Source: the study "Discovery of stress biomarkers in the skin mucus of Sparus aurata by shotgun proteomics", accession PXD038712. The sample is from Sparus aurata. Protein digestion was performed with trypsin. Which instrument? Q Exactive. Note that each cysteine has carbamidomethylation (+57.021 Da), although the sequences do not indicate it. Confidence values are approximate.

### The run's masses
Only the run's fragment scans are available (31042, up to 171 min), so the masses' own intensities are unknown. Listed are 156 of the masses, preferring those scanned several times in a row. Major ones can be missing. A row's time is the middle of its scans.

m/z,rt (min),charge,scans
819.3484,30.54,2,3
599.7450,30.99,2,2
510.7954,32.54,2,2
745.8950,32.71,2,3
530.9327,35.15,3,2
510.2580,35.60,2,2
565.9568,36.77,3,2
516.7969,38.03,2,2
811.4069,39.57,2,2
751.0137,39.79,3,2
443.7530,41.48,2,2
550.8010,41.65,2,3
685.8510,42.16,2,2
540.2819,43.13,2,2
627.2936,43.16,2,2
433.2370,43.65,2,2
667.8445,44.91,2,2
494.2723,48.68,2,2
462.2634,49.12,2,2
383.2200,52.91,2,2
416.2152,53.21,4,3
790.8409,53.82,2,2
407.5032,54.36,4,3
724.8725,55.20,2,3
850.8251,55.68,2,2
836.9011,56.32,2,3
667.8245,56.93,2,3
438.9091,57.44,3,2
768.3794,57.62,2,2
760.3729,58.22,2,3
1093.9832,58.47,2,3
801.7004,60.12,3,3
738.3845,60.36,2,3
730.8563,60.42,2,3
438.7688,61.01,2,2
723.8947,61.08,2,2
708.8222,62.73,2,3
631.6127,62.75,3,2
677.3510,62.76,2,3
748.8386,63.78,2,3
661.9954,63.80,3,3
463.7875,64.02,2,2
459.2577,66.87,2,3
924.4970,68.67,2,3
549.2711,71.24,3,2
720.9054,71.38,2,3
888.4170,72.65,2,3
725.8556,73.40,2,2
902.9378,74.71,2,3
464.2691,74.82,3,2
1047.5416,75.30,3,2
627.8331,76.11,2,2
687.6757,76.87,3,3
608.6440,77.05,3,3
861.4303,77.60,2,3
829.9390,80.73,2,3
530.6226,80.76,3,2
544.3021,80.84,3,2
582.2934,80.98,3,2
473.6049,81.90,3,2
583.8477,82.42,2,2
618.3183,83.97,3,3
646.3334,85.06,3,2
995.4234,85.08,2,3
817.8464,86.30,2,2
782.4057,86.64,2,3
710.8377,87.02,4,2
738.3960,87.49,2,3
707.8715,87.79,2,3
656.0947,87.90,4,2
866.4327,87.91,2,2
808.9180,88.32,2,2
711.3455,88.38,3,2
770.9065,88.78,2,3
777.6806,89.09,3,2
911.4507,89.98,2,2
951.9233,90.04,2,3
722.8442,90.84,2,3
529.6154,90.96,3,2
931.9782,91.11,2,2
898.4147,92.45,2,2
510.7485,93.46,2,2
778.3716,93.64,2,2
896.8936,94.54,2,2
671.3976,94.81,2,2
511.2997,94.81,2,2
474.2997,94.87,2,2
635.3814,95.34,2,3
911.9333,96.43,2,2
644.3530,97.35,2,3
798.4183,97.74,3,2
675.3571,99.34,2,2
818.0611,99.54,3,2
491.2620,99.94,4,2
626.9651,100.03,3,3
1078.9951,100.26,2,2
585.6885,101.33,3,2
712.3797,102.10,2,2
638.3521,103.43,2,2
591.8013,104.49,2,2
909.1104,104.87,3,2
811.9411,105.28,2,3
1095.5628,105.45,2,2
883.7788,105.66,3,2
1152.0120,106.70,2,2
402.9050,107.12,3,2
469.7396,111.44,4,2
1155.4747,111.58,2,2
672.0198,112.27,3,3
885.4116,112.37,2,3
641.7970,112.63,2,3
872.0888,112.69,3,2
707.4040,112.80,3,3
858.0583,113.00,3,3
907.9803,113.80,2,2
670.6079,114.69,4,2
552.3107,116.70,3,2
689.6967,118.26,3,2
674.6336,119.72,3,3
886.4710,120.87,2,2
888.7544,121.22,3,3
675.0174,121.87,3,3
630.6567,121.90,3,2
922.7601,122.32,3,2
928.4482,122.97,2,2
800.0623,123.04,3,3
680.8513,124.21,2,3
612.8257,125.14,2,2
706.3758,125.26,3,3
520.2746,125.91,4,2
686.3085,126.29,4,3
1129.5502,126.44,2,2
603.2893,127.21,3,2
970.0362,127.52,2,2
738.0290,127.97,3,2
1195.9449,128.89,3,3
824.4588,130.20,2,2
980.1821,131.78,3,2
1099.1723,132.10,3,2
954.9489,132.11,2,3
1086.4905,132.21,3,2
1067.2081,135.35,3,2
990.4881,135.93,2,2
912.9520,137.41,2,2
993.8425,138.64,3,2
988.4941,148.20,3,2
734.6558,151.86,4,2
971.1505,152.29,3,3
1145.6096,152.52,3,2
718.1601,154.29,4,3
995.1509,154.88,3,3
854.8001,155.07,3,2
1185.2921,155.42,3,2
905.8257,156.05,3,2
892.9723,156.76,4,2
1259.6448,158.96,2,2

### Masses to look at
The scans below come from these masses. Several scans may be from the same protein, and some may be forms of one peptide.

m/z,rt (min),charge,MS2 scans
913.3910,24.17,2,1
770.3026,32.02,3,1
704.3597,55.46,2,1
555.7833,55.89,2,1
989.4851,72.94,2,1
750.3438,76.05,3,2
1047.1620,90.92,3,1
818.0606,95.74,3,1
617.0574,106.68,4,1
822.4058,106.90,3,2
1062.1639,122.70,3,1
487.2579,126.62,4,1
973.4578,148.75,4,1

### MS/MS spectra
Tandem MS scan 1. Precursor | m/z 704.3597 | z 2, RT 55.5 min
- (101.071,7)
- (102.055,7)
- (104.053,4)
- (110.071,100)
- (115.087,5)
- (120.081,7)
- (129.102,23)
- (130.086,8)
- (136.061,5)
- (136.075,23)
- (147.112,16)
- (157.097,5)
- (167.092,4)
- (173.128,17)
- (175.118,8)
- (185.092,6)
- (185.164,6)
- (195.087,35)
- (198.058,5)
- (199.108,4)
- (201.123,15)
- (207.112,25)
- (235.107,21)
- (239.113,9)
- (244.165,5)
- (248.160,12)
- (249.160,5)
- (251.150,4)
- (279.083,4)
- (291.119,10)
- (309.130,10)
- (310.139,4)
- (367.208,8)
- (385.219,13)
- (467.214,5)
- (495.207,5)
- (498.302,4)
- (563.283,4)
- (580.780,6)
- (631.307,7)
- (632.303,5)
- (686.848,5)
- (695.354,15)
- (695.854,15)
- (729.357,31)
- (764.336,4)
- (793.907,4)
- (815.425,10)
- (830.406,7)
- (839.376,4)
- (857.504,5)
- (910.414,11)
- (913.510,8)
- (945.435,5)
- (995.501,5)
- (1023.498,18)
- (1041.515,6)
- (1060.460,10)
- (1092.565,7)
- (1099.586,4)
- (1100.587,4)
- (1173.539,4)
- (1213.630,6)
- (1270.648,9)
Interpretation: HGNWGSSLALHTK
Confidence in the match: 99%
Labelled peaks:
- (101.071,7) [n/a]
- (102.055,7) [n/a]
- (104.053,4) [n/a]
- (110.071,100) [imm(H)]
- (115.087,5) [n/a]
- (120.081,7) [n/a]
- (129.102,23) [y1-H2O]
- (130.086,8) [y1-NH3]
- (136.061,5) [n/a]
- (136.075,23) [n/a]
- (147.112,16) [y1]
- (157.097,5) [n/a]
- (167.092,4) [a2]
- (173.128,17) [int(SL-CO)]
- (175.118,8) [n/a]
- (185.092,6) [n/a]
- (185.164,6) [n/a]
- (195.087,35) [b2]
- (198.058,5) [n/a]
- (199.108,4) [n/a]
- (201.123,15) [int(SL)]
- (207.112,25) [n/a]
- (235.107,21) [n/a]
- (239.113,9) [int(HT)]
- (244.165,5) [n/a]
- (248.160,12) [y2]
- (249.160,5) [n/a]
- (251.150,4) [int(LH)]
- (279.083,4) [n/a]
- (291.119,10) [b3-H2O]
- (309.130,10) [b3]
- (310.139,4) [n/a]
- (367.208,8) [y3-H2O]
- (385.219,13) [y3]
- (467.214,5) [a4]
- (495.207,5) [b4]
- (498.302,4) [y4]
- (563.283,4) [n/a]
- (580.780,6) [b11^2]
- (631.307,7) [b12^2]
- (632.303,5) [n/a]
- (686.848,5) [n/a]
- (695.354,15) [prec-H2O^2]
- (695.854,15) [prec-H2O^2 13C]
- (729.357,31) [n/a]
- (764.336,4) [n/a]
- (793.907,4) [n/a]
- (815.425,10) [n/a]
- (830.406,7) [n/a]
- (839.376,4) [b8]
- (857.504,5) [n/a]
- (910.414,11) [b9]
- (913.510,8) [y9]
- (945.435,5) [n/a]
- (995.501,5) [a10]
- (1023.498,18) [b10]
- (1041.515,6) [n/a]
- (1060.460,10) [n/a]
- (1092.565,7) [n/a]
- (1099.586,4) [y10]
- (1100.587,4) [y10 13C]
- (1173.539,4) [n/a]
- (1213.630,6) [y11]
- (1270.648,9) [y12]

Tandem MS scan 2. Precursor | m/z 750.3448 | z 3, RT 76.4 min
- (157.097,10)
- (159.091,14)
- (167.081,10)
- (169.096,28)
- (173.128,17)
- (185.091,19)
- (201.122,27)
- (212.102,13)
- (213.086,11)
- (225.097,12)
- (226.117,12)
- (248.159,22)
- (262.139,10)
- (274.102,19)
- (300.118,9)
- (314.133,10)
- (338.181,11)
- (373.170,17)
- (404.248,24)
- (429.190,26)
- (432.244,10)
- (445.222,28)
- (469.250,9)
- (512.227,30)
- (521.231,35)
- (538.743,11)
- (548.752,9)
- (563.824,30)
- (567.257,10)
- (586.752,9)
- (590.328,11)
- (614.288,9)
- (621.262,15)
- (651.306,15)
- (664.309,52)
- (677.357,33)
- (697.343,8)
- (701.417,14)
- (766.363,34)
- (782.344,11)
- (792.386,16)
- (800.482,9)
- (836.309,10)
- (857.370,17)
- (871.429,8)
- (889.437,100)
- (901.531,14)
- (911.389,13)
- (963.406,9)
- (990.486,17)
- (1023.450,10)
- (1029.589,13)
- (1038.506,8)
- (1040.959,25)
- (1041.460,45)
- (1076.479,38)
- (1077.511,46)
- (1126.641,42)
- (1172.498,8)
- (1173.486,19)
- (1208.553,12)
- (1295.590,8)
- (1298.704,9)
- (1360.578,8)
Interpretation: PASGRPMCPSMSTPDSWGVTK
Confidence in the match: 99%
Labelled peaks:
- (157.097,10) [int(GV)]
- (159.091,14) [imm(W)]
- (167.081,10) [int(PS-H2O)]
- (169.096,28) [b2]
- (173.128,17) [int(VT-CO)]
- (185.091,19) [int(PS)]
- (201.122,27) [int(VT)]
- (212.102,13) [n/a]
- (213.086,11) [int(PD)]
- (225.097,12) [n/a]
- (226.117,12) [n/a]
- (248.159,22) [y2]
- (262.139,10) [n/a]
- (274.102,19) [n/a]
- (300.118,9) [int(PDS)]
- (314.133,10) [int(TPD)]
- (338.181,11) [n/a]
- (373.170,17) [n/a]
- (404.248,24) [y4]
- (429.190,26) [b8^2]
- (432.244,10) [n/a]
- (445.222,28) [y8^2]
- (469.250,9) [b5]
- (512.227,30) [b10-H2O^2]
- (521.231,35) [b10^2]
- (538.743,11) [n/a]
- (548.752,9) [n/a]
- (563.824,30) [n/a]
- (567.257,10) [n/a]
- (586.752,9) [b11^2]
- (590.328,11) [y5]
- (614.288,9) [n/a]
- (621.262,15) [b12-H2O^2]
- (651.306,15) [n/a]
- (664.309,52) [n/a]
- (677.357,33) [y6]
- (697.343,8) [b7]
- (701.417,14) [n/a]
- (766.363,34) [n/a]
- (782.344,11) [n/a]
- (792.386,16) [y7]
- (800.482,9) [n/a]
- (836.309,10) [n/a]
- (857.370,17) [b8]
- (871.429,8) [y8-H2O]
- (889.437,100) [y8]
- (901.531,14) [n/a]
- (911.389,13) [n/a]
- (963.406,9) [n/a]
- (990.486,17) [y9]
- (1023.450,10) [b10-H2O]
- (1029.589,13) [n/a]
- (1038.506,8) [n/a]
- (1040.959,25) [y19^2]
- (1041.460,45) [b10]
- (1076.479,38) [y20^2]
- (1077.511,46) [y10]
- (1126.641,42) [n/a]
- (1172.498,8) [b11]
- (1173.486,19) [n/a]
- (1208.553,12) [y11]
- (1295.590,8) [y12]
- (1298.704,9) [n/a]
- (1360.578,8) [b13]

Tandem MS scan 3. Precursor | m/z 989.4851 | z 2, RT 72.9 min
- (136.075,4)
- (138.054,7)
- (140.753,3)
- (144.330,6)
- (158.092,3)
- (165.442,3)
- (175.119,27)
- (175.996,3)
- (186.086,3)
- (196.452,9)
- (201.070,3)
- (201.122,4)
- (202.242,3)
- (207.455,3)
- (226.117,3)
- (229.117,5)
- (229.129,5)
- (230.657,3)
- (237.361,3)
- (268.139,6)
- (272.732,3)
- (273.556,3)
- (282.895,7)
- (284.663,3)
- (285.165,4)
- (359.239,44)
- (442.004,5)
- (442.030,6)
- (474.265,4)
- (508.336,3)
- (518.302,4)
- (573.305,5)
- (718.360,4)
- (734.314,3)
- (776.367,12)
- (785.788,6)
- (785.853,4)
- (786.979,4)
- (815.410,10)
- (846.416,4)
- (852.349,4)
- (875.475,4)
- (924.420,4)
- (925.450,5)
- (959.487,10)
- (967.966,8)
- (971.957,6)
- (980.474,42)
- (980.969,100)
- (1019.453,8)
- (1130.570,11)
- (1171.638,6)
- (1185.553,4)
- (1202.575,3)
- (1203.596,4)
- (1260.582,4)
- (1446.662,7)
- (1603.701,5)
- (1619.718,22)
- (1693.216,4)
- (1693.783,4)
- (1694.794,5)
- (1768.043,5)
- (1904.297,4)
Interpretation: QRFTGQQINEAACDLAR
Confidence in the match: 99%
Labelled peaks:
- (136.075,4) [n/a]
- (138.054,7) [n/a]
- (140.753,3) [n/a]
- (144.330,6) [n/a]
- (158.092,3) [y1-NH3]
- (165.442,3) [n/a]
- (175.119,27) [y1]
- (175.996,3) [n/a]
- (186.086,3) [int(GQ)]
- (196.452,9) [n/a]
- (201.070,3) [n/a]
- (201.122,4) [int(DL-CO)]
- (202.242,3) [n/a]
- (207.455,3) [n/a]
- (226.117,3) [n/a]
- (229.117,5) [int(DL)]
- (229.129,5) [y2-NH3]
- (230.657,3) [n/a]
- (237.361,3) [n/a]
- (268.139,6) [b2-NH3]
- (272.732,3) [n/a]
- (273.556,3) [n/a]
- (282.895,7) [n/a]
- (284.663,3) [n/a]
- (285.165,4) [b2]
- (359.239,44) [y3]
- (442.004,5) [n/a]
- (442.030,6) [n/a]
- (474.265,4) [y4]
- (508.336,3) [n/a]
- (518.302,4) [n/a]
- (573.305,5) [n/a]
- (718.360,4) [b6]
- (734.314,3) [n/a]
- (776.367,12) [y7]
- (785.788,6) [n/a]
- (785.853,4) [n/a]
- (786.979,4) [n/a]
- (815.410,10) [n/a]
- (846.416,4) [b7]
- (852.349,4) [n/a]
- (875.475,4) [n/a]
- (924.420,4) [n/a]
- (925.450,5) [y16^2]
- (959.487,10) [n/a]
- (967.966,8) [n/a]
- (971.957,6) [n/a]
- (980.474,42) [prec-H2O^2]
- (980.969,100) [prec-NH3^2]
- (1019.453,8) [y9]
- (1130.570,11) [n/a]
- (1171.638,6) [n/a]
- (1185.553,4) [b10-NH3]
- (1202.575,3) [b10]
- (1203.596,4) [n/a]
- (1260.582,4) [y11]
- (1446.662,7) [n/a]
- (1603.701,5) [n/a]
- (1619.718,22) [b14]
- (1693.216,4) [n/a]
- (1693.783,4) [y15]
- (1694.794,5) [y15 13C]
- (1768.043,5) [n/a]
- (1904.297,4) [n/a]

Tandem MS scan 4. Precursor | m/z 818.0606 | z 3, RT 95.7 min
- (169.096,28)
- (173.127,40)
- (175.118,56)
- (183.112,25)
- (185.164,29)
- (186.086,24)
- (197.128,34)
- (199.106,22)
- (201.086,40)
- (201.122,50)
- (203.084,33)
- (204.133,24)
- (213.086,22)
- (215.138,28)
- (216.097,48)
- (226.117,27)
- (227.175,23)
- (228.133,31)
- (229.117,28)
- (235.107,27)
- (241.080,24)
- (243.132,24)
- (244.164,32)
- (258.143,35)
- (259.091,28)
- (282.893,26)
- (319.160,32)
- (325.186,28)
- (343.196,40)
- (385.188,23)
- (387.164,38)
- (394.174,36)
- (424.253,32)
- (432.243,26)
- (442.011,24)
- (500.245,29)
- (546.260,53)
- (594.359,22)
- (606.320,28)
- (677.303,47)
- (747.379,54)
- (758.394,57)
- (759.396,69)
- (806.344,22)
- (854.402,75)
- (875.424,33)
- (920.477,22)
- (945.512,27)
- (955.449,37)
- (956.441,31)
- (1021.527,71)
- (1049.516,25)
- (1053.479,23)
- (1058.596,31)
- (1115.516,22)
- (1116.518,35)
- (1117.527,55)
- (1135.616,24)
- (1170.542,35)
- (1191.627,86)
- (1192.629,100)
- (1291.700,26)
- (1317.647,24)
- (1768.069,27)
Interpretation: EVANEGDALVAGGVSQTPSYLSCK
Confidence in the match: 60%
Other candidates: anything else, probability 40%
Labelled peaks:
- (169.096,28) [n/a]
- (173.127,40) [n/a]
- (175.118,56) [n/a]
- (183.112,25) [n/a]
- (185.164,29) [n/a]
- (186.086,24) [n/a]
- (197.128,34) [n/a]
- (199.106,22) [n/a]
- (201.086,40) [n/a]
- (201.122,50) [a2]
- (203.084,33) [n/a]
- (204.133,24) [n/a]
- (213.086,22) [n/a]
- (215.138,28) [n/a]
- (216.097,48) [n/a]
- (226.117,27) [n/a]
- (227.175,23) [n/a]
- (228.133,31) [n/a]
- (229.117,28) [b2]
- (235.107,27) [n/a]
- (241.080,24) [n/a]
- (243.132,24) [n/a]
- (244.164,32) [n/a]
- (258.143,35) [n/a]
- (259.091,28) [n/a]
- (282.893,26) [n/a]
- (319.160,32) [n/a]
- (325.186,28) [n/a]
- (343.196,40) [n/a]
- (385.188,23) [n/a]
- (387.164,38) [n/a]
- (394.174,36) [y3]
- (424.253,32) [n/a]
- (432.243,26) [n/a]
- (442.011,24) [n/a]
- (500.245,29) [n/a]
- (546.260,53) [n/a]
- (594.359,22) [n/a]
- (606.320,28) [n/a]
- (677.303,47) [n/a]
- (747.379,54) [n/a]
- (758.394,57) [n/a]
- (759.396,69) [n/a]
- (806.344,22) [n/a]
- (854.402,75) [y7]
- (875.424,33) [n/a]
- (920.477,22) [n/a]
- (945.512,27) [n/a]
- (955.449,37) [y8]
- (956.441,31) [n/a]
- (1021.527,71) [n/a]
- (1049.516,25) [n/a]
- (1053.479,23) [n/a]
- (1058.596,31) [n/a]
- (1115.516,22) [n/a]
- (1116.518,35) [n/a]
- (1117.527,55) [n/a]
- (1135.616,24) [n/a]
- (1170.542,35) [y10]
- (1191.627,86) [n/a]
- (1192.629,100) [n/a]
- (1291.700,26) [n/a]
- (1317.647,24) [n/a]
- (1768.069,27) [n/a]

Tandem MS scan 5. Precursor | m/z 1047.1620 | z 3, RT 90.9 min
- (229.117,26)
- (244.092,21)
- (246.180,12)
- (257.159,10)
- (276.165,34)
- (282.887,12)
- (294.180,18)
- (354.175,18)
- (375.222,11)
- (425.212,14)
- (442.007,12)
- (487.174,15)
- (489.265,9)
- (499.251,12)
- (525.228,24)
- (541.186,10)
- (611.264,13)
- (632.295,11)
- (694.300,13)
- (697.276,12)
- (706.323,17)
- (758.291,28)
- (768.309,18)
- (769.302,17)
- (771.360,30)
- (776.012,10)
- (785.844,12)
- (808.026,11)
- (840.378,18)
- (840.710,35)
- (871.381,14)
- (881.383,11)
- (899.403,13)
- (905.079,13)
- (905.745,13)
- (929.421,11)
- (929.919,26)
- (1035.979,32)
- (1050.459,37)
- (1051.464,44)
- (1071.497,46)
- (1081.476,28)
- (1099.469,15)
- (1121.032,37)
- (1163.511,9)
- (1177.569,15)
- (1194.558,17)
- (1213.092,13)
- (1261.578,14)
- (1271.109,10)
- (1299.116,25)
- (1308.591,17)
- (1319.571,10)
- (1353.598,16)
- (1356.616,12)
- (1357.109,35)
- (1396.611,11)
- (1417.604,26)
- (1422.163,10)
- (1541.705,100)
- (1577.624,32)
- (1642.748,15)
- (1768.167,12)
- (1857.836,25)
Interpretation: EVANEGDALVAGGVSQTPSYLSCKSEDEVK
Confidence in the match: 99%
Labelled peaks:
- (229.117,26) [b2]
- (244.092,21) [int(NE)]
- (246.180,12) [y2]
- (257.159,10) [n/a]
- (276.165,34) [n/a]
- (282.887,12) [n/a]
- (294.180,18) [n/a]
- (354.175,18) [n/a]
- (375.222,11) [y3]
- (425.212,14) [n/a]
- (442.007,12) [n/a]
- (487.174,15) [n/a]
- (489.265,9) [n/a]
- (499.251,12) [n/a]
- (525.228,24) [b5-H2O]
- (541.186,10) [n/a]
- (611.264,13) [n/a]
- (632.295,11) [n/a]
- (694.300,13) [n/a]
- (697.276,12) [b7-H2O]
- (706.323,17) [y6]
- (758.291,28) [n/a]
- (768.309,18) [b8-H2O]
- (769.302,17) [b8-NH3]
- (771.360,30) [y13^2]
- (776.012,10) [n/a]
- (785.844,12) [n/a]
- (808.026,11) [n/a]
- (840.378,18) [n/a]
- (840.710,35) [n/a]
- (871.381,14) [n/a]
- (881.383,11) [n/a]
- (899.403,13) [b9]
- (905.079,13) [n/a]
- (905.745,13) [n/a]
- (929.421,11) [y16^2]
- (929.919,26) [n/a]
- (1035.979,32) [y19^2]
- (1050.459,37) [n/a]
- (1051.464,44) [n/a]
- (1071.497,46) [y20^2]
- (1081.476,28) [y9]
- (1099.469,15) [n/a]
- (1121.032,37) [y21^2]
- (1163.511,9) [n/a]
- (1177.569,15) [y22^2]
- (1194.558,17) [y10]
- (1213.092,13) [y23^2]
- (1261.578,14) [n/a]
- (1271.109,10) [n/a]
- (1299.116,25) [y25^2]
- (1308.591,17) [n/a]
- (1319.571,10) [n/a]
- (1353.598,16) [n/a]
- (1356.616,12) [n/a]
- (1357.109,35) [n/a]
- (1396.611,11) [n/a]
- (1417.604,26) [n/a]
- (1422.163,10) [n/a]
- (1541.705,100) [y13]
- (1577.624,32) [n/a]
- (1642.748,15) [y14]
- (1768.167,12) [n/a]
- (1857.836,25) [y16]

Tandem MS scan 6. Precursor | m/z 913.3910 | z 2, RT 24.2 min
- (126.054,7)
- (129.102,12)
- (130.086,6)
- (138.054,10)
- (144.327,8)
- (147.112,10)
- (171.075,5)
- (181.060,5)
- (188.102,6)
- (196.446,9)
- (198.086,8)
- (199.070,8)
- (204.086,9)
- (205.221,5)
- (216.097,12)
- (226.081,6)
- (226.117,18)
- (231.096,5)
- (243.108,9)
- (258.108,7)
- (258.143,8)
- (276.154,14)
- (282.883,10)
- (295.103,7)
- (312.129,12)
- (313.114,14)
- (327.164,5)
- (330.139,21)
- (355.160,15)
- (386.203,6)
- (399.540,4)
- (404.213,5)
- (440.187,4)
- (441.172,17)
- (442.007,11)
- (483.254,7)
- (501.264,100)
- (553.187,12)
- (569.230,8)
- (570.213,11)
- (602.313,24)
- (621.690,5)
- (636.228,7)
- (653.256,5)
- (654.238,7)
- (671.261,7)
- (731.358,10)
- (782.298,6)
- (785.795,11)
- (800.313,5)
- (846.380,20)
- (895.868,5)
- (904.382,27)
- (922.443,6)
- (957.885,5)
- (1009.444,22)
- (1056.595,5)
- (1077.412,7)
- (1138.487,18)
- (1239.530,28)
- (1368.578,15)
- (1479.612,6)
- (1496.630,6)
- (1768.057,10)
Interpretation: QSNQETEYDETPQEK
Confidence in the match: 99%
Labelled peaks:
- (126.054,7) [n/a]
- (129.102,12) [y1-H2O]
- (130.086,6) [y1-NH3]
- (138.054,10) [n/a]
- (144.327,8) [n/a]
- (147.112,10) [y1]
- (171.075,5) [n/a]
- (181.060,5) [n/a]
- (188.102,6) [a2]
- (196.446,9) [n/a]
- (198.086,8) [b2-H2O]
- (199.070,8) [b2-NH3]
- (204.086,9) [n/a]
- (205.221,5) [n/a]
- (216.097,12) [b2]
- (226.081,6) [n/a]
- (226.117,18) [int(PQ)]
- (231.096,5) [int(ET)]
- (243.108,9) [int(NQ)]
- (258.108,7) [int(QE)]
- (258.143,8) [y2-H2O]
- (276.154,14) [y2]
- (282.883,10) [n/a]
- (295.103,7) [n/a]
- (312.129,12) [b3-H2O]
- (313.114,14) [b3-NH3]
- (327.164,5) [int(TPQ)]
- (330.139,21) [b3]
- (355.160,15) [int(PQE)]
- (386.203,6) [y3-H2O]
- (399.540,4) [n/a]
- (404.213,5) [y3]
- (440.187,4) [b4-H2O]
- (441.172,17) [b4-NH3]
- (442.007,11) [n/a]
- (483.254,7) [y4-H2O]
- (501.264,100) [y4]
- (553.187,12) [n/a]
- (569.230,8) [b5-H2O]
- (570.213,11) [b5-NH3]
- (602.313,24) [y5]
- (621.690,5) [n/a]
- (636.228,7) [n/a]
- (653.256,5) [n/a]
- (654.238,7) [n/a]
- (671.261,7) [b6-NH3]
- (731.358,10) [y6]
- (782.298,6) [n/a]
- (785.795,11) [n/a]
- (800.313,5) [n/a]
- (846.380,20) [y7]
- (895.868,5) [n/a]
- (904.382,27) [prec-H2O^2]
- (922.443,6) [n/a]
- (957.885,5) [n/a]
- (1009.444,22) [y8]
- (1056.595,5) [n/a]
- (1077.412,7) [b9-H2O]
- (1138.487,18) [y9]
- (1239.530,28) [y10]
- (1368.578,15) [y11]
- (1479.612,6) [y12-NH3]
- (1496.630,6) [y12]
- (1768.057,10) [n/a]

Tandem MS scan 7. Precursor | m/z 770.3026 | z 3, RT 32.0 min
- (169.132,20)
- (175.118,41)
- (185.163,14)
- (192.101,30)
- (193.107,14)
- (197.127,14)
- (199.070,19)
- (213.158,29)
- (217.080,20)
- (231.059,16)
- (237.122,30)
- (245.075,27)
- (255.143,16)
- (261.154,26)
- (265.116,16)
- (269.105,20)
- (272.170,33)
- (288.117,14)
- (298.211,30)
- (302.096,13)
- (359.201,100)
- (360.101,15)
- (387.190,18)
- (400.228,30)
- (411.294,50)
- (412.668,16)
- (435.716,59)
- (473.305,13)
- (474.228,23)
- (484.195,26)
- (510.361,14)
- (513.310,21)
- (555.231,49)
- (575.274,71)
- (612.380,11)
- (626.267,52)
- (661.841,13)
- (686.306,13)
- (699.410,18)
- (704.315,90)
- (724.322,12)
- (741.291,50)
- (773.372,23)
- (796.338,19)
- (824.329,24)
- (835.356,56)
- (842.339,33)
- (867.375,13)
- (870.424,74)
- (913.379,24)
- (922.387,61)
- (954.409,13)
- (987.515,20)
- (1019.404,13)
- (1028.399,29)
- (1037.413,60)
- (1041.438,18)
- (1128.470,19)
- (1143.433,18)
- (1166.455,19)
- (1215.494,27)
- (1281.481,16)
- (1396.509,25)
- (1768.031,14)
Interpretation: HMSQAADTADDEDSMETDSPR
Confidence in the match: 99%
Labelled peaks:
- (169.132,20) [n/a]
- (175.118,41) [y1]
- (185.163,14) [n/a]
- (192.101,30) [n/a]
- (193.107,14) [n/a]
- (197.127,14) [n/a]
- (199.070,19) [int(DT-H2O)]
- (213.158,29) [n/a]
- (217.080,20) [int(DT)]
- (231.059,16) [int(DD)]
- (237.122,30) [n/a]
- (245.075,27) [int(DE)]
- (255.143,16) [y2-NH3]
- (261.154,26) [n/a]
- (265.116,16) [n/a]
- (269.105,20) [b2]
- (272.170,33) [y2]
- (288.117,14) [int(ADT)]
- (298.211,30) [n/a]
- (302.096,13) [int(ADD)]
- (359.201,100) [y3]
- (360.101,15) [int(DDE)]
- (387.190,18) [n/a]
- (400.228,30) [n/a]
- (411.294,50) [n/a]
- (412.668,16) [b8-H2O^2]
- (435.716,59) [n/a]
- (473.305,13) [n/a]
- (474.228,23) [y4]
- (484.195,26) [b4]
- (510.361,14) [n/a]
- (513.310,21) [n/a]
- (555.231,49) [b5]
- (575.274,71) [y5]
- (612.380,11) [n/a]
- (626.267,52) [b6]
- (661.841,13) [n/a]
- (686.306,13) [y6-H2O]
- (699.410,18) [n/a]
- (704.315,90) [y6]
- (724.322,12) [n/a]
- (741.291,50) [b7]
- (773.372,23) [n/a]
- (796.338,19) [n/a]
- (824.329,24) [b8-H2O]
- (835.356,56) [y7]
- (842.339,33) [b8]
- (867.375,13) [n/a]
- (870.424,74) [n/a]
- (913.379,24) [b9]
- (922.387,61) [y8]
- (954.409,13) [n/a]
- (987.515,20) [n/a]
- (1019.404,13) [y9-H2O]
- (1028.399,29) [b10]
- (1037.413,60) [y9]
- (1041.438,18) [n/a]
- (1128.470,19) [n/a]
- (1143.433,18) [b11]
- (1166.455,19) [y10]
- (1215.494,27) [n/a]
- (1281.481,16) [y11]
- (1396.509,25) [y12]
- (1768.031,14) [n/a]

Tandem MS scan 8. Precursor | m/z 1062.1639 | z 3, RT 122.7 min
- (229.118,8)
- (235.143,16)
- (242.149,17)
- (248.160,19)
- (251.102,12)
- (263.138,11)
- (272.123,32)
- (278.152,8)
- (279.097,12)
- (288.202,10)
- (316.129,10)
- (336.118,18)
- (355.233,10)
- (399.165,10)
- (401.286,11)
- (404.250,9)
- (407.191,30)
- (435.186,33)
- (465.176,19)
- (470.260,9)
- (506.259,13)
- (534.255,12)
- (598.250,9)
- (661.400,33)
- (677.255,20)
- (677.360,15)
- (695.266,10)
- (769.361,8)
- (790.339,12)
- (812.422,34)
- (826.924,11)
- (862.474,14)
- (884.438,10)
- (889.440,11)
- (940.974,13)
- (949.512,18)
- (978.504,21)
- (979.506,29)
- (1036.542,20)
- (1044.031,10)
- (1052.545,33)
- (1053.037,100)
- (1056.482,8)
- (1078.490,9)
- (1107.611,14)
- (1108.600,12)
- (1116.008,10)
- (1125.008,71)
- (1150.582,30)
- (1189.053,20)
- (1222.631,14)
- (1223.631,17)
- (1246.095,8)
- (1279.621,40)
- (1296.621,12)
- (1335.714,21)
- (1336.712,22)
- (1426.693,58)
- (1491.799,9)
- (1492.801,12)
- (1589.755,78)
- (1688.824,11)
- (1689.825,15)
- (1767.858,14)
Compared with scan 2, the neutral mass is about 935.46 Da heavier. Recurring here: scan 2's y2, y4, y6 and y8.
Interpretation: DYWETLKPASGRPMCPSMSTPDSWGVTK
Confidence in the match: 90%
Labelled peaks:
- (229.118,8) [n/a]
- (235.143,16) [n/a]
- (242.149,17) [n/a]
- (248.160,19) [y2]
- (251.102,12) [a2]
- (263.138,11) [n/a]
- (272.123,32) [n/a]
- (278.152,8) [n/a]
- (279.097,12) [b2]
- (288.202,10) [n/a]
- (316.129,10) [n/a]
- (336.118,18) [n/a]
- (355.233,10) [n/a]
- (399.165,10) [n/a]
- (401.286,11) [n/a]
- (404.250,9) [y4]
- (407.191,30) [n/a]
- (435.186,33) [n/a]
- (465.176,19) [b3]
- (470.260,9) [n/a]
- (506.259,13) [n/a]
- (534.255,12) [n/a]
- (598.250,9) [n/a]
- (661.400,33) [n/a]
- (677.255,20) [b5-H2O]
- (677.360,15) [y6]
- (695.266,10) [b5]
- (769.361,8) [n/a]
- (790.339,12) [b6-H2O]
- (812.422,34) [n/a]
- (826.924,11) [n/a]
- (862.474,14) [n/a]
- (884.438,10) [n/a]
- (889.440,11) [y8]
- (940.974,13) [n/a]
- (949.512,18) [n/a]
- (978.504,21) [n/a]
- (979.506,29) [n/a]
- (1036.542,20) [n/a]
- (1044.031,10) [n/a]
- (1052.545,33) [n/a]
- (1053.037,100) [n/a]
- (1056.482,8) [prec-NH3^3]
- (1078.490,9) [n/a]
- (1107.611,14) [n/a]
- (1108.600,12) [n/a]
- (1116.008,10) [y21-H2O^2]
- (1125.008,71) [y21^2]
- (1150.582,30) [n/a]
- (1189.053,20) [y22^2]
- (1222.631,14) [n/a]
- (1223.631,17) [n/a]
- (1246.095,8) [n/a]
- (1279.621,40) [n/a]
- (1296.621,12) [n/a]
- (1335.714,21) [n/a]
- (1336.712,22) [n/a]
- (1426.693,58) [n/a]
- (1491.799,9) [n/a]
- (1492.801,12) [n/a]
- (1589.755,78) [n/a]
- (1688.824,11) [n/a]
- (1689.825,15) [n/a]
- (1767.858,14) [n/a]

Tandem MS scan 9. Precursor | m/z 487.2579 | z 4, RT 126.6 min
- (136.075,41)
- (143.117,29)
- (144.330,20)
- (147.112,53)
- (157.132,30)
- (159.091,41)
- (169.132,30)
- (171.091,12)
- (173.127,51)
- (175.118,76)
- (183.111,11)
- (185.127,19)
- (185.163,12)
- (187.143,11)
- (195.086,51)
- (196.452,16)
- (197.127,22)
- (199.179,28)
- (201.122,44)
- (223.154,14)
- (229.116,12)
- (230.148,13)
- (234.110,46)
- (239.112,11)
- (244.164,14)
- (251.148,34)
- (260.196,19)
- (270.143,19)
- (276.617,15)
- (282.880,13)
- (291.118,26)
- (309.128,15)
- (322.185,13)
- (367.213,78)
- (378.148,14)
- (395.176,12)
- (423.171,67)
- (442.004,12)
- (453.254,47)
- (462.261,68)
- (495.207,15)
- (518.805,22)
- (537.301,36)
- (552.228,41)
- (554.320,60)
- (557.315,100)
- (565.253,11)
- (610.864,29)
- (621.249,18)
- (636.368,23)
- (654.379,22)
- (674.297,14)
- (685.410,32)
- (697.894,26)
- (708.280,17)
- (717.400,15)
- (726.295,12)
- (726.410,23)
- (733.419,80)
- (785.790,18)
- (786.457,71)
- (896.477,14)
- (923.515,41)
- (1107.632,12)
Compared with scan 1, this peptide measures about 538.30 Da heavier. Recurring here: that scan's b2, b3 and b4. Shifted by that mass: scan 1's y1 to 685.410 (y5 here), y2 to 786.457 (y6 here), y3 to 923.515 (y7 here).
Interpretation: HGNWGSSLALHTKPWVR
Confidence in the match: 99%
Labelled peaks:
- (136.075,41) [n/a]
- (143.117,29) [n/a]
- (144.330,20) [n/a]
- (147.112,53) [n/a]
- (157.132,30) [int(LA-CO)]
- (159.091,41) [imm(W)]
- (169.132,30) [n/a]
- (171.091,12) [n/a]
- (173.127,51) [int(SL-CO)]
- (175.118,76) [y1]
- (183.111,11) [int(SL-H2O)]
- (185.127,19) [int(LA)]
- (185.163,12) [n/a]
- (187.143,11) [n/a]
- (195.086,51) [b2]
- (196.452,16) [n/a]
- (197.127,22) [n/a]
- (199.179,28) [n/a]
- (201.122,44) [int(SL)]
- (223.154,14) [int(LH-CO)]
- (229.116,12) [n/a]
- (230.148,13) [int(TK)]
- (234.110,46) [n/a]
- (239.112,11) [int(HT)]
- (244.164,14) [n/a]
- (251.148,34) [int(LH)]
- (260.196,19) [n/a]
- (270.143,19) [n/a]
- (276.617,15) [b5^2]
- (282.880,13) [n/a]
- (291.118,26) [b3-H2O]
- (309.128,15) [b3]
- (322.185,13) [int(ALH)]
- (367.213,78) [n/a]
- (378.148,14) [n/a]
- (395.176,12) [n/a]
- (423.171,67) [n/a]
- (442.004,12) [n/a]
- (453.254,47) [y7-H2O^2]
- (462.261,68) [y7^2]
- (495.207,15) [b4]
- (518.805,22) [y8^2]
- (537.301,36) [n/a]
- (552.228,41) [b5]
- (554.320,60) [y9^2]
- (557.315,100) [y4]
- (565.253,11) [n/a]
- (610.864,29) [y10^2]
- (621.249,18) [b6-H2O]
- (636.368,23) [n/a]
- (654.379,22) [y11^2]
- (674.297,14) [n/a]
- (685.410,32) [y5]
- (697.894,26) [y12^2]
- (708.280,17) [b7-H2O]
- (717.400,15) [y13-H2O^2]
- (726.295,12) [b7]
- (726.410,23) [y13^2]
- (733.419,80) [n/a]
- (785.790,18) [n/a]
- (786.457,71) [y6]
- (896.477,14) [n/a]
- (923.515,41) [y7]
- (1107.632,12) [y9]

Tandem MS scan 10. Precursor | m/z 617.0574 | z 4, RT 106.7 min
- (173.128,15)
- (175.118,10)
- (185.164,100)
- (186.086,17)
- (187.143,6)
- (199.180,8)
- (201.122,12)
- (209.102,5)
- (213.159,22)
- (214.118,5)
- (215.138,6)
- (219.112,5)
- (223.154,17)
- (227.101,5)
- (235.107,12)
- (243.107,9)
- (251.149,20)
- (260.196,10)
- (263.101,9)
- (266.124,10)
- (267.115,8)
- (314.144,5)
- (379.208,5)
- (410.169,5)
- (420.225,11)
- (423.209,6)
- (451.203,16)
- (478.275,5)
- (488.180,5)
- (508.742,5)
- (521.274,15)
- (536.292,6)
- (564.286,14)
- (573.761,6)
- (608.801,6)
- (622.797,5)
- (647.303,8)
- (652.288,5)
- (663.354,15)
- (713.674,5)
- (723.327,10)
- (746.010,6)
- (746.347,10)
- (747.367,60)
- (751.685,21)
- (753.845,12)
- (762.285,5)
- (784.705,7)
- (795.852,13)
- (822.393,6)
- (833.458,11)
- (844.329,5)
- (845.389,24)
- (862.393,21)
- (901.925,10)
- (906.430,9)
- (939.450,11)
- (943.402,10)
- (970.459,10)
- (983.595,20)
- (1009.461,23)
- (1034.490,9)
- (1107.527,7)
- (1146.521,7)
Interpretation: LVNAGAHIVGINCHFDPETCLK
Confidence in the match: 99%
Labelled peaks:
- (173.128,15) [n/a]
- (175.118,10) [n/a]
- (185.164,100) [a2]
- (186.086,17) [int(NA)]
- (187.143,6) [n/a]
- (199.180,8) [n/a]
- (201.122,12) [n/a]
- (209.102,5) [int(AH)]
- (213.159,22) [b2]
- (214.118,5) [int(VN)]
- (215.138,6) [n/a]
- (219.112,5) [n/a]
- (223.154,17) [int(HI-CO)]
- (227.101,5) [int(PE)]
- (235.107,12) [int(FD-CO)]
- (243.107,9) [int(NAG)]
- (251.149,20) [int(HI)]
- (260.196,10) [y2]
- (263.101,9) [int(FD)]
- (266.124,10) [int(GAH)]
- (267.115,8) [n/a]
- (314.144,5) [int(NAGA)]
- (379.208,5) [int(GAHI)]
- (410.169,5) [n/a]
- (420.225,11) [y3]
- (423.209,6) [n/a]
- (451.203,16) [n/a]
- (478.275,5) [n/a]
- (488.180,5) [int(PETC)]
- (508.742,5) [n/a]
- (521.274,15) [y4]
- (536.292,6) [n/a]
- (564.286,14) [n/a]
- (573.761,6) [y9^2]
- (608.801,6) [n/a]
- (622.797,5) [n/a]
- (647.303,8) [y16^3]
- (652.288,5) [n/a]
- (663.354,15) [b7]
- (713.674,5) [y19^3]
- (723.327,10) [n/a]
- (746.010,6) [n/a]
- (746.347,10) [n/a]
- (747.367,60) [y6]
- (751.685,21) [y20^3]
- (753.845,12) [n/a]
- (762.285,5) [n/a]
- (784.705,7) [y21^3]
- (795.852,13) [y13^2]
- (822.393,6) [n/a]
- (833.458,11) [n/a]
- (844.329,5) [n/a]
- (845.389,24) [y14^2]
- (862.393,21) [y7]
- (901.925,10) [y15^2]
- (906.430,9) [n/a]
- (939.450,11) [n/a]
- (943.402,10) [n/a]
- (970.459,10) [y16^2]
- (983.595,20) [n/a]
- (1009.461,23) [y8]
- (1034.490,9) [y18^2]
- (1107.527,7) [n/a]
- (1146.521,7) [y9]

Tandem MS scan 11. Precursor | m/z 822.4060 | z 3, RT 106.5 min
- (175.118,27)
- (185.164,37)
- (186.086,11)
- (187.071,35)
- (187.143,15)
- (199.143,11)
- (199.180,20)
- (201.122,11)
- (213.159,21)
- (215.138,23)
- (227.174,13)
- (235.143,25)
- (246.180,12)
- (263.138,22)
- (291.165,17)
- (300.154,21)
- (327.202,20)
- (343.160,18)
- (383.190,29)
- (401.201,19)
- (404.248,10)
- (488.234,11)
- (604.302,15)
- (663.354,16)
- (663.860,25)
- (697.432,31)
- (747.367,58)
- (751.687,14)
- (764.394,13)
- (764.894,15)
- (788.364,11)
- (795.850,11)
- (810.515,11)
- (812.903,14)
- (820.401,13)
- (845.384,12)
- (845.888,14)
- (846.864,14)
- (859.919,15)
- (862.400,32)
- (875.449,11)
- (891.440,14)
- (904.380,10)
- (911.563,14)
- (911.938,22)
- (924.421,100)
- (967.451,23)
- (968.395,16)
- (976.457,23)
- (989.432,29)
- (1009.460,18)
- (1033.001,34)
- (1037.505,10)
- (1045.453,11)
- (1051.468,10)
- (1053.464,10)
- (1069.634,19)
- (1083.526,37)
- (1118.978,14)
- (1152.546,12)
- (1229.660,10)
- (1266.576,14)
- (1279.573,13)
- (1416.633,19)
Same neutral mass as scan 10, in a different charge state and at about the same time. The peaks in common include that scan's b2, b7, y6, y7, y8, y13^2, y14^2 and y20^3.
Interpretation: LVNAGAHIVGINCHFDPETCLK
Confidence in the match: 90%
Labelled peaks:
- (175.118,27) [n/a]
- (185.164,37) [a2]
- (186.086,11) [n/a]
- (187.071,35) [n/a]
- (187.143,15) [n/a]
- (199.143,11) [n/a]
- (199.180,20) [n/a]
- (201.122,11) [n/a]
- (213.159,21) [b2]
- (215.138,23) [n/a]
- (227.174,13) [n/a]
- (235.143,25) [n/a]
- (246.180,12) [n/a]
- (263.138,22) [n/a]
- (291.165,17) [n/a]
- (300.154,21) [n/a]
- (327.202,20) [b3]
- (343.160,18) [n/a]
- (383.190,29) [n/a]
- (401.201,19) [n/a]
- (404.248,10) [n/a]
- (488.234,11) [n/a]
- (604.302,15) [n/a]
- (663.354,16) [b7]
- (663.860,25) [n/a]
- (697.432,31) [n/a]
- (747.367,58) [y6]
- (751.687,14) [y20^3]
- (764.394,13) [n/a]
- (764.894,15) [n/a]
- (788.364,11) [n/a]
- (795.850,11) [y13^2]
- (810.515,11) [n/a]
- (812.903,14) [n/a]
- (820.401,13) [n/a]
- (845.384,12) [y14^2]
- (845.888,14) [y14^2 13C]
- (846.864,14) [n/a]
- (859.919,15) [b16^2]
- (862.400,32) [y7]
- (875.449,11) [n/a]
- (891.440,14) [n/a]
- (904.380,10) [n/a]
- (911.563,14) [n/a]
- (911.938,22) [n/a]
- (924.421,100) [n/a]
- (967.451,23) [n/a]
- (968.395,16) [n/a]
- (976.457,23) [n/a]
- (989.432,29) [n/a]
- (1009.460,18) [y8]
- (1033.001,34) [n/a]
- (1037.505,10) [n/a]
- (1045.453,11) [n/a]
- (1051.468,10) [n/a]
- (1053.464,10) [n/a]
- (1069.634,19) [n/a]
- (1083.526,37) [n/a]
- (1118.978,14) [n/a]
- (1152.546,12) [n/a]
- (1229.660,10) [n/a]
- (1266.576,14) [n/a]
- (1279.573,13) [n/a]
- (1416.633,19) [n/a]

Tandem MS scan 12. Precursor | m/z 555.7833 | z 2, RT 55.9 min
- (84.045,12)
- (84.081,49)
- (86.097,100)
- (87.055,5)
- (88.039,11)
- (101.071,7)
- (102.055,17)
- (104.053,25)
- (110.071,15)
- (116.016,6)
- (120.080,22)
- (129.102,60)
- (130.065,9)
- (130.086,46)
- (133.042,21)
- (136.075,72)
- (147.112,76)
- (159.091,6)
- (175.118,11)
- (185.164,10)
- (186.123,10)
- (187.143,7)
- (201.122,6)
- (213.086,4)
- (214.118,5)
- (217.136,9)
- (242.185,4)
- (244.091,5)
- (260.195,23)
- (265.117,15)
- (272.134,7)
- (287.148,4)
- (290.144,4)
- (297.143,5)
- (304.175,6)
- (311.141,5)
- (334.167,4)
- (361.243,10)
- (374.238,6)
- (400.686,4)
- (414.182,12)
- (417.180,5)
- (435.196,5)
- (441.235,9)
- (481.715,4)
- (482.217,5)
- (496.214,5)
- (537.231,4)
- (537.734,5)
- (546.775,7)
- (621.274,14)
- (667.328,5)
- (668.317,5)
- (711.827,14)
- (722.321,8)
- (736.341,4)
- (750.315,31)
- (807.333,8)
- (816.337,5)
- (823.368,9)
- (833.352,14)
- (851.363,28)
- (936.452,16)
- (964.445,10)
Interpretation: RDYWETLK
Confidence in the match: 99%
Labelled peaks:
- (84.045,12) [imm(E-H2O)]
- (84.081,49) [imm(K-NH3)]
- (86.097,100) [imm(L/I)]
- (87.055,5) [n/a]
- (88.039,11) [imm(D)]
- (101.071,7) [n/a]
- (102.055,17) [imm(E)]
- (104.053,25) [n/a]
- (110.071,15) [n/a]
- (116.016,6) [n/a]
- (120.080,22) [n/a]
- (129.102,60) [y1-H2O]
- (130.065,9) [n/a]
- (130.086,46) [y1-NH3]
- (133.042,21) [n/a]
- (136.075,72) [imm(Y)]
- (147.112,76) [y1]
- (159.091,6) [imm(W)]
- (175.118,11) [n/a]
- (185.164,10) [n/a]
- (186.123,10) [n/a]
- (187.143,7) [n/a]
- (201.122,6) [n/a]
- (213.086,4) [n/a]
- (214.118,5) [n/a]
- (217.136,9) [n/a]
- (242.185,4) [y2-H2O]
- (244.091,5) [n/a]
- (260.195,23) [y2]
- (265.117,15) [n/a]
- (272.134,7) [b2]
- (287.148,4) [n/a]
- (290.144,4) [n/a]
- (297.143,5) [n/a]
- (304.175,6) [n/a]
- (311.141,5) [b4^2]
- (334.167,4) [n/a]
- (361.243,10) [y3]
- (374.238,6) [n/a]
- (400.686,4) [n/a]
- (414.182,12) [n/a]
- (417.180,5) [n/a]
- (435.196,5) [b3]
- (441.235,9) [n/a]
- (481.715,4) [n/a]
- (482.217,5) [n/a]
- (496.214,5) [n/a]
- (537.231,4) [n/a]
- (537.734,5) [n/a]
- (546.775,7) [prec-H2O^2]
- (621.274,14) [b4]
- (667.328,5) [n/a]
- (668.317,5) [n/a]
- (711.827,14) [n/a]
- (722.321,8) [a5]
- (736.341,4) [n/a]
- (750.315,31) [b5]
- (807.333,8) [n/a]
- (816.337,5) [n/a]
- (823.368,9) [a6]
- (833.352,14) [b6-H2O]
- (851.363,28) [b6]
- (936.452,16) [a7]
- (964.445,10) [b7]

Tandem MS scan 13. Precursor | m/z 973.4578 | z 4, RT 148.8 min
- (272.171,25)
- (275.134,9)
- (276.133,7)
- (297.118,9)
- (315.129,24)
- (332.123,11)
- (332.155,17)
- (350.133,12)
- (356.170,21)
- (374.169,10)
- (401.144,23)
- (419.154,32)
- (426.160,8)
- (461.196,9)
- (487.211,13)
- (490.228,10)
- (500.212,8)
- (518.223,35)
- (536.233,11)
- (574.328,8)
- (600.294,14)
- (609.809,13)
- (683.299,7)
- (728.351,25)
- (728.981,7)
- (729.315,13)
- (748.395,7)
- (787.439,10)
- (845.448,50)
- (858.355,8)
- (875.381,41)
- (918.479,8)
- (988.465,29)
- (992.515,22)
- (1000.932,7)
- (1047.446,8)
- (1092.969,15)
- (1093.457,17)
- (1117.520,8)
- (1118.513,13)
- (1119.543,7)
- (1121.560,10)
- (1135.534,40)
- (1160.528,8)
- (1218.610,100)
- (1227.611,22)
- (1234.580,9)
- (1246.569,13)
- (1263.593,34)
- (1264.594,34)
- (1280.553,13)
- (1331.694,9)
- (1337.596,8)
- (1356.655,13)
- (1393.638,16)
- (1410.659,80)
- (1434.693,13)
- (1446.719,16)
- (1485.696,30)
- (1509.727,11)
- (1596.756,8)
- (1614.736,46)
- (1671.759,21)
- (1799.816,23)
Interpretation: AHFMIQPLAYHTPDCGCQGFIDLPEFPFSLEPR
Confidence in the match: 90%
Labelled peaks:
- (272.171,25) [y2]
- (275.134,9) [n/a]
- (276.133,7) [n/a]
- (297.118,9) [n/a]
- (315.129,24) [n/a]
- (332.123,11) [n/a]
- (332.155,17) [n/a]
- (350.133,12) [n/a]
- (356.170,21) [b3]
- (374.169,10) [int(PEF)]
- (401.144,23) [n/a]
- (419.154,32) [n/a]
- (426.160,8) [n/a]
- (461.196,9) [n/a]
- (487.211,13) [b4]
- (490.228,10) [n/a]
- (500.212,8) [n/a]
- (518.223,35) [n/a]
- (536.233,11) [n/a]
- (574.328,8) [n/a]
- (600.294,14) [b5]
- (609.809,13) [y10^2]
- (683.299,7) [n/a]
- (728.351,25) [b6]
- (728.981,7) [b19^3]
- (729.315,13) [b19^3 13C]
- (748.395,7) [y6]
- (787.439,10) [n/a]
- (845.448,50) [y7]
- (858.355,8) [n/a]
- (875.381,41) [n/a]
- (918.479,8) [n/a]
- (988.465,29) [n/a]
- (992.515,22) [y8]
- (1000.932,7) [n/a]
- (1047.446,8) [n/a]
- (1092.969,15) [b19^2]
- (1093.457,17) [n/a]
- (1117.520,8) [n/a]
- (1118.513,13) [n/a]
- (1119.543,7) [n/a]
- (1121.560,10) [y9]
- (1135.534,40) [y29^3]
- (1160.528,8) [n/a]
- (1218.610,100) [y10]
- (1227.611,22) [n/a]
- (1234.580,9) [n/a]
- (1246.569,13) [n/a]
- (1263.593,34) [n/a]
- (1264.594,34) [n/a]
- (1280.553,13) [b22^2]
- (1331.694,9) [y11]
- (1337.596,8) [n/a]
- (1356.655,13) [n/a]
- (1393.638,16) [n/a]
- (1410.659,80) [n/a]
- (1434.693,13) [n/a]
- (1446.719,16) [y12]
- (1485.696,30) [n/a]
- (1509.727,11) [n/a]
- (1596.756,8) [n/a]
- (1614.736,46) [n/a]
- (1671.759,21) [n/a]
- (1799.816,23) [n/a]

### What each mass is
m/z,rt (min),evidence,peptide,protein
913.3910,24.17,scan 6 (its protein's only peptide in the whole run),QSNQETEYDETPQEK,RRP9 (rests on one peptide)
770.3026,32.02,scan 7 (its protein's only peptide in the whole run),HMSQAADTADDEDSMETDSPR,NUP188 (rests on one peptide)
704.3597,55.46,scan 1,HGNWGSSLALHTK,Betaine-homocysteine methyltransferase (A0A671VFF0)
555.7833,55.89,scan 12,RDYWETLK,Betaine-homocysteine methyltransferase (A0A671VFF0)
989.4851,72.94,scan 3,QRFTGQQINEAACDLAR,Betaine-homocysteine methyltransferase (A0A671VFF0)
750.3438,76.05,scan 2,PASGRPMCPSMSTPDSWGVTK,Betaine-homocysteine methyltransferase (A0A671VFF0)
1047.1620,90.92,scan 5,EVANEGDALVAGGVSQTPSYLSCKSEDEVK,Betaine-homocysteine methyltransferase (A0A671VFF0)
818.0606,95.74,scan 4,EVANEGDALVAGGVSQTPSYLSCK (uncertain),"Betaine-homocysteine methyltransferase (A0A671VFF0), if the peptide is right"
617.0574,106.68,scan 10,LVNAGAHIVGINCHFDPETCLK,Betaine-homocysteine methyltransferase (A0A671VFF0)
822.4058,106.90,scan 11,LVNAGAHIVGINCHFDPETCLK,Betaine-homocysteine methyltransferase (A0A671VFF0)
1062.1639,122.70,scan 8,DYWETLKPASGRPMCPSMSTPDSWGVTK,Betaine-homocysteine methyltransferase (A0A671VFF0)
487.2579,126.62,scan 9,HGNWGSSLALHTKPWVR,Betaine-homocysteine methyltransferase (A0A671VFF0)
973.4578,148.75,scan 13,AHFMIQPLAYHTPDCGCQGFIDLPEFPFSLEPR,Betaine-homocysteine methyltransferase (A0A671VFF0)

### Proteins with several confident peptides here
- Scans 1, 2, 3, 5, 8, 9, 10, 11, 12 and 13: 9 peptides of Betaine-homocysteine methyltransferase (LOC115592654, A0A671VFF0). These scans cover residues 127-173, 240-261, 277-309, 363-379 and 384-412 of its 440 residues. Scan 4 may belong here too.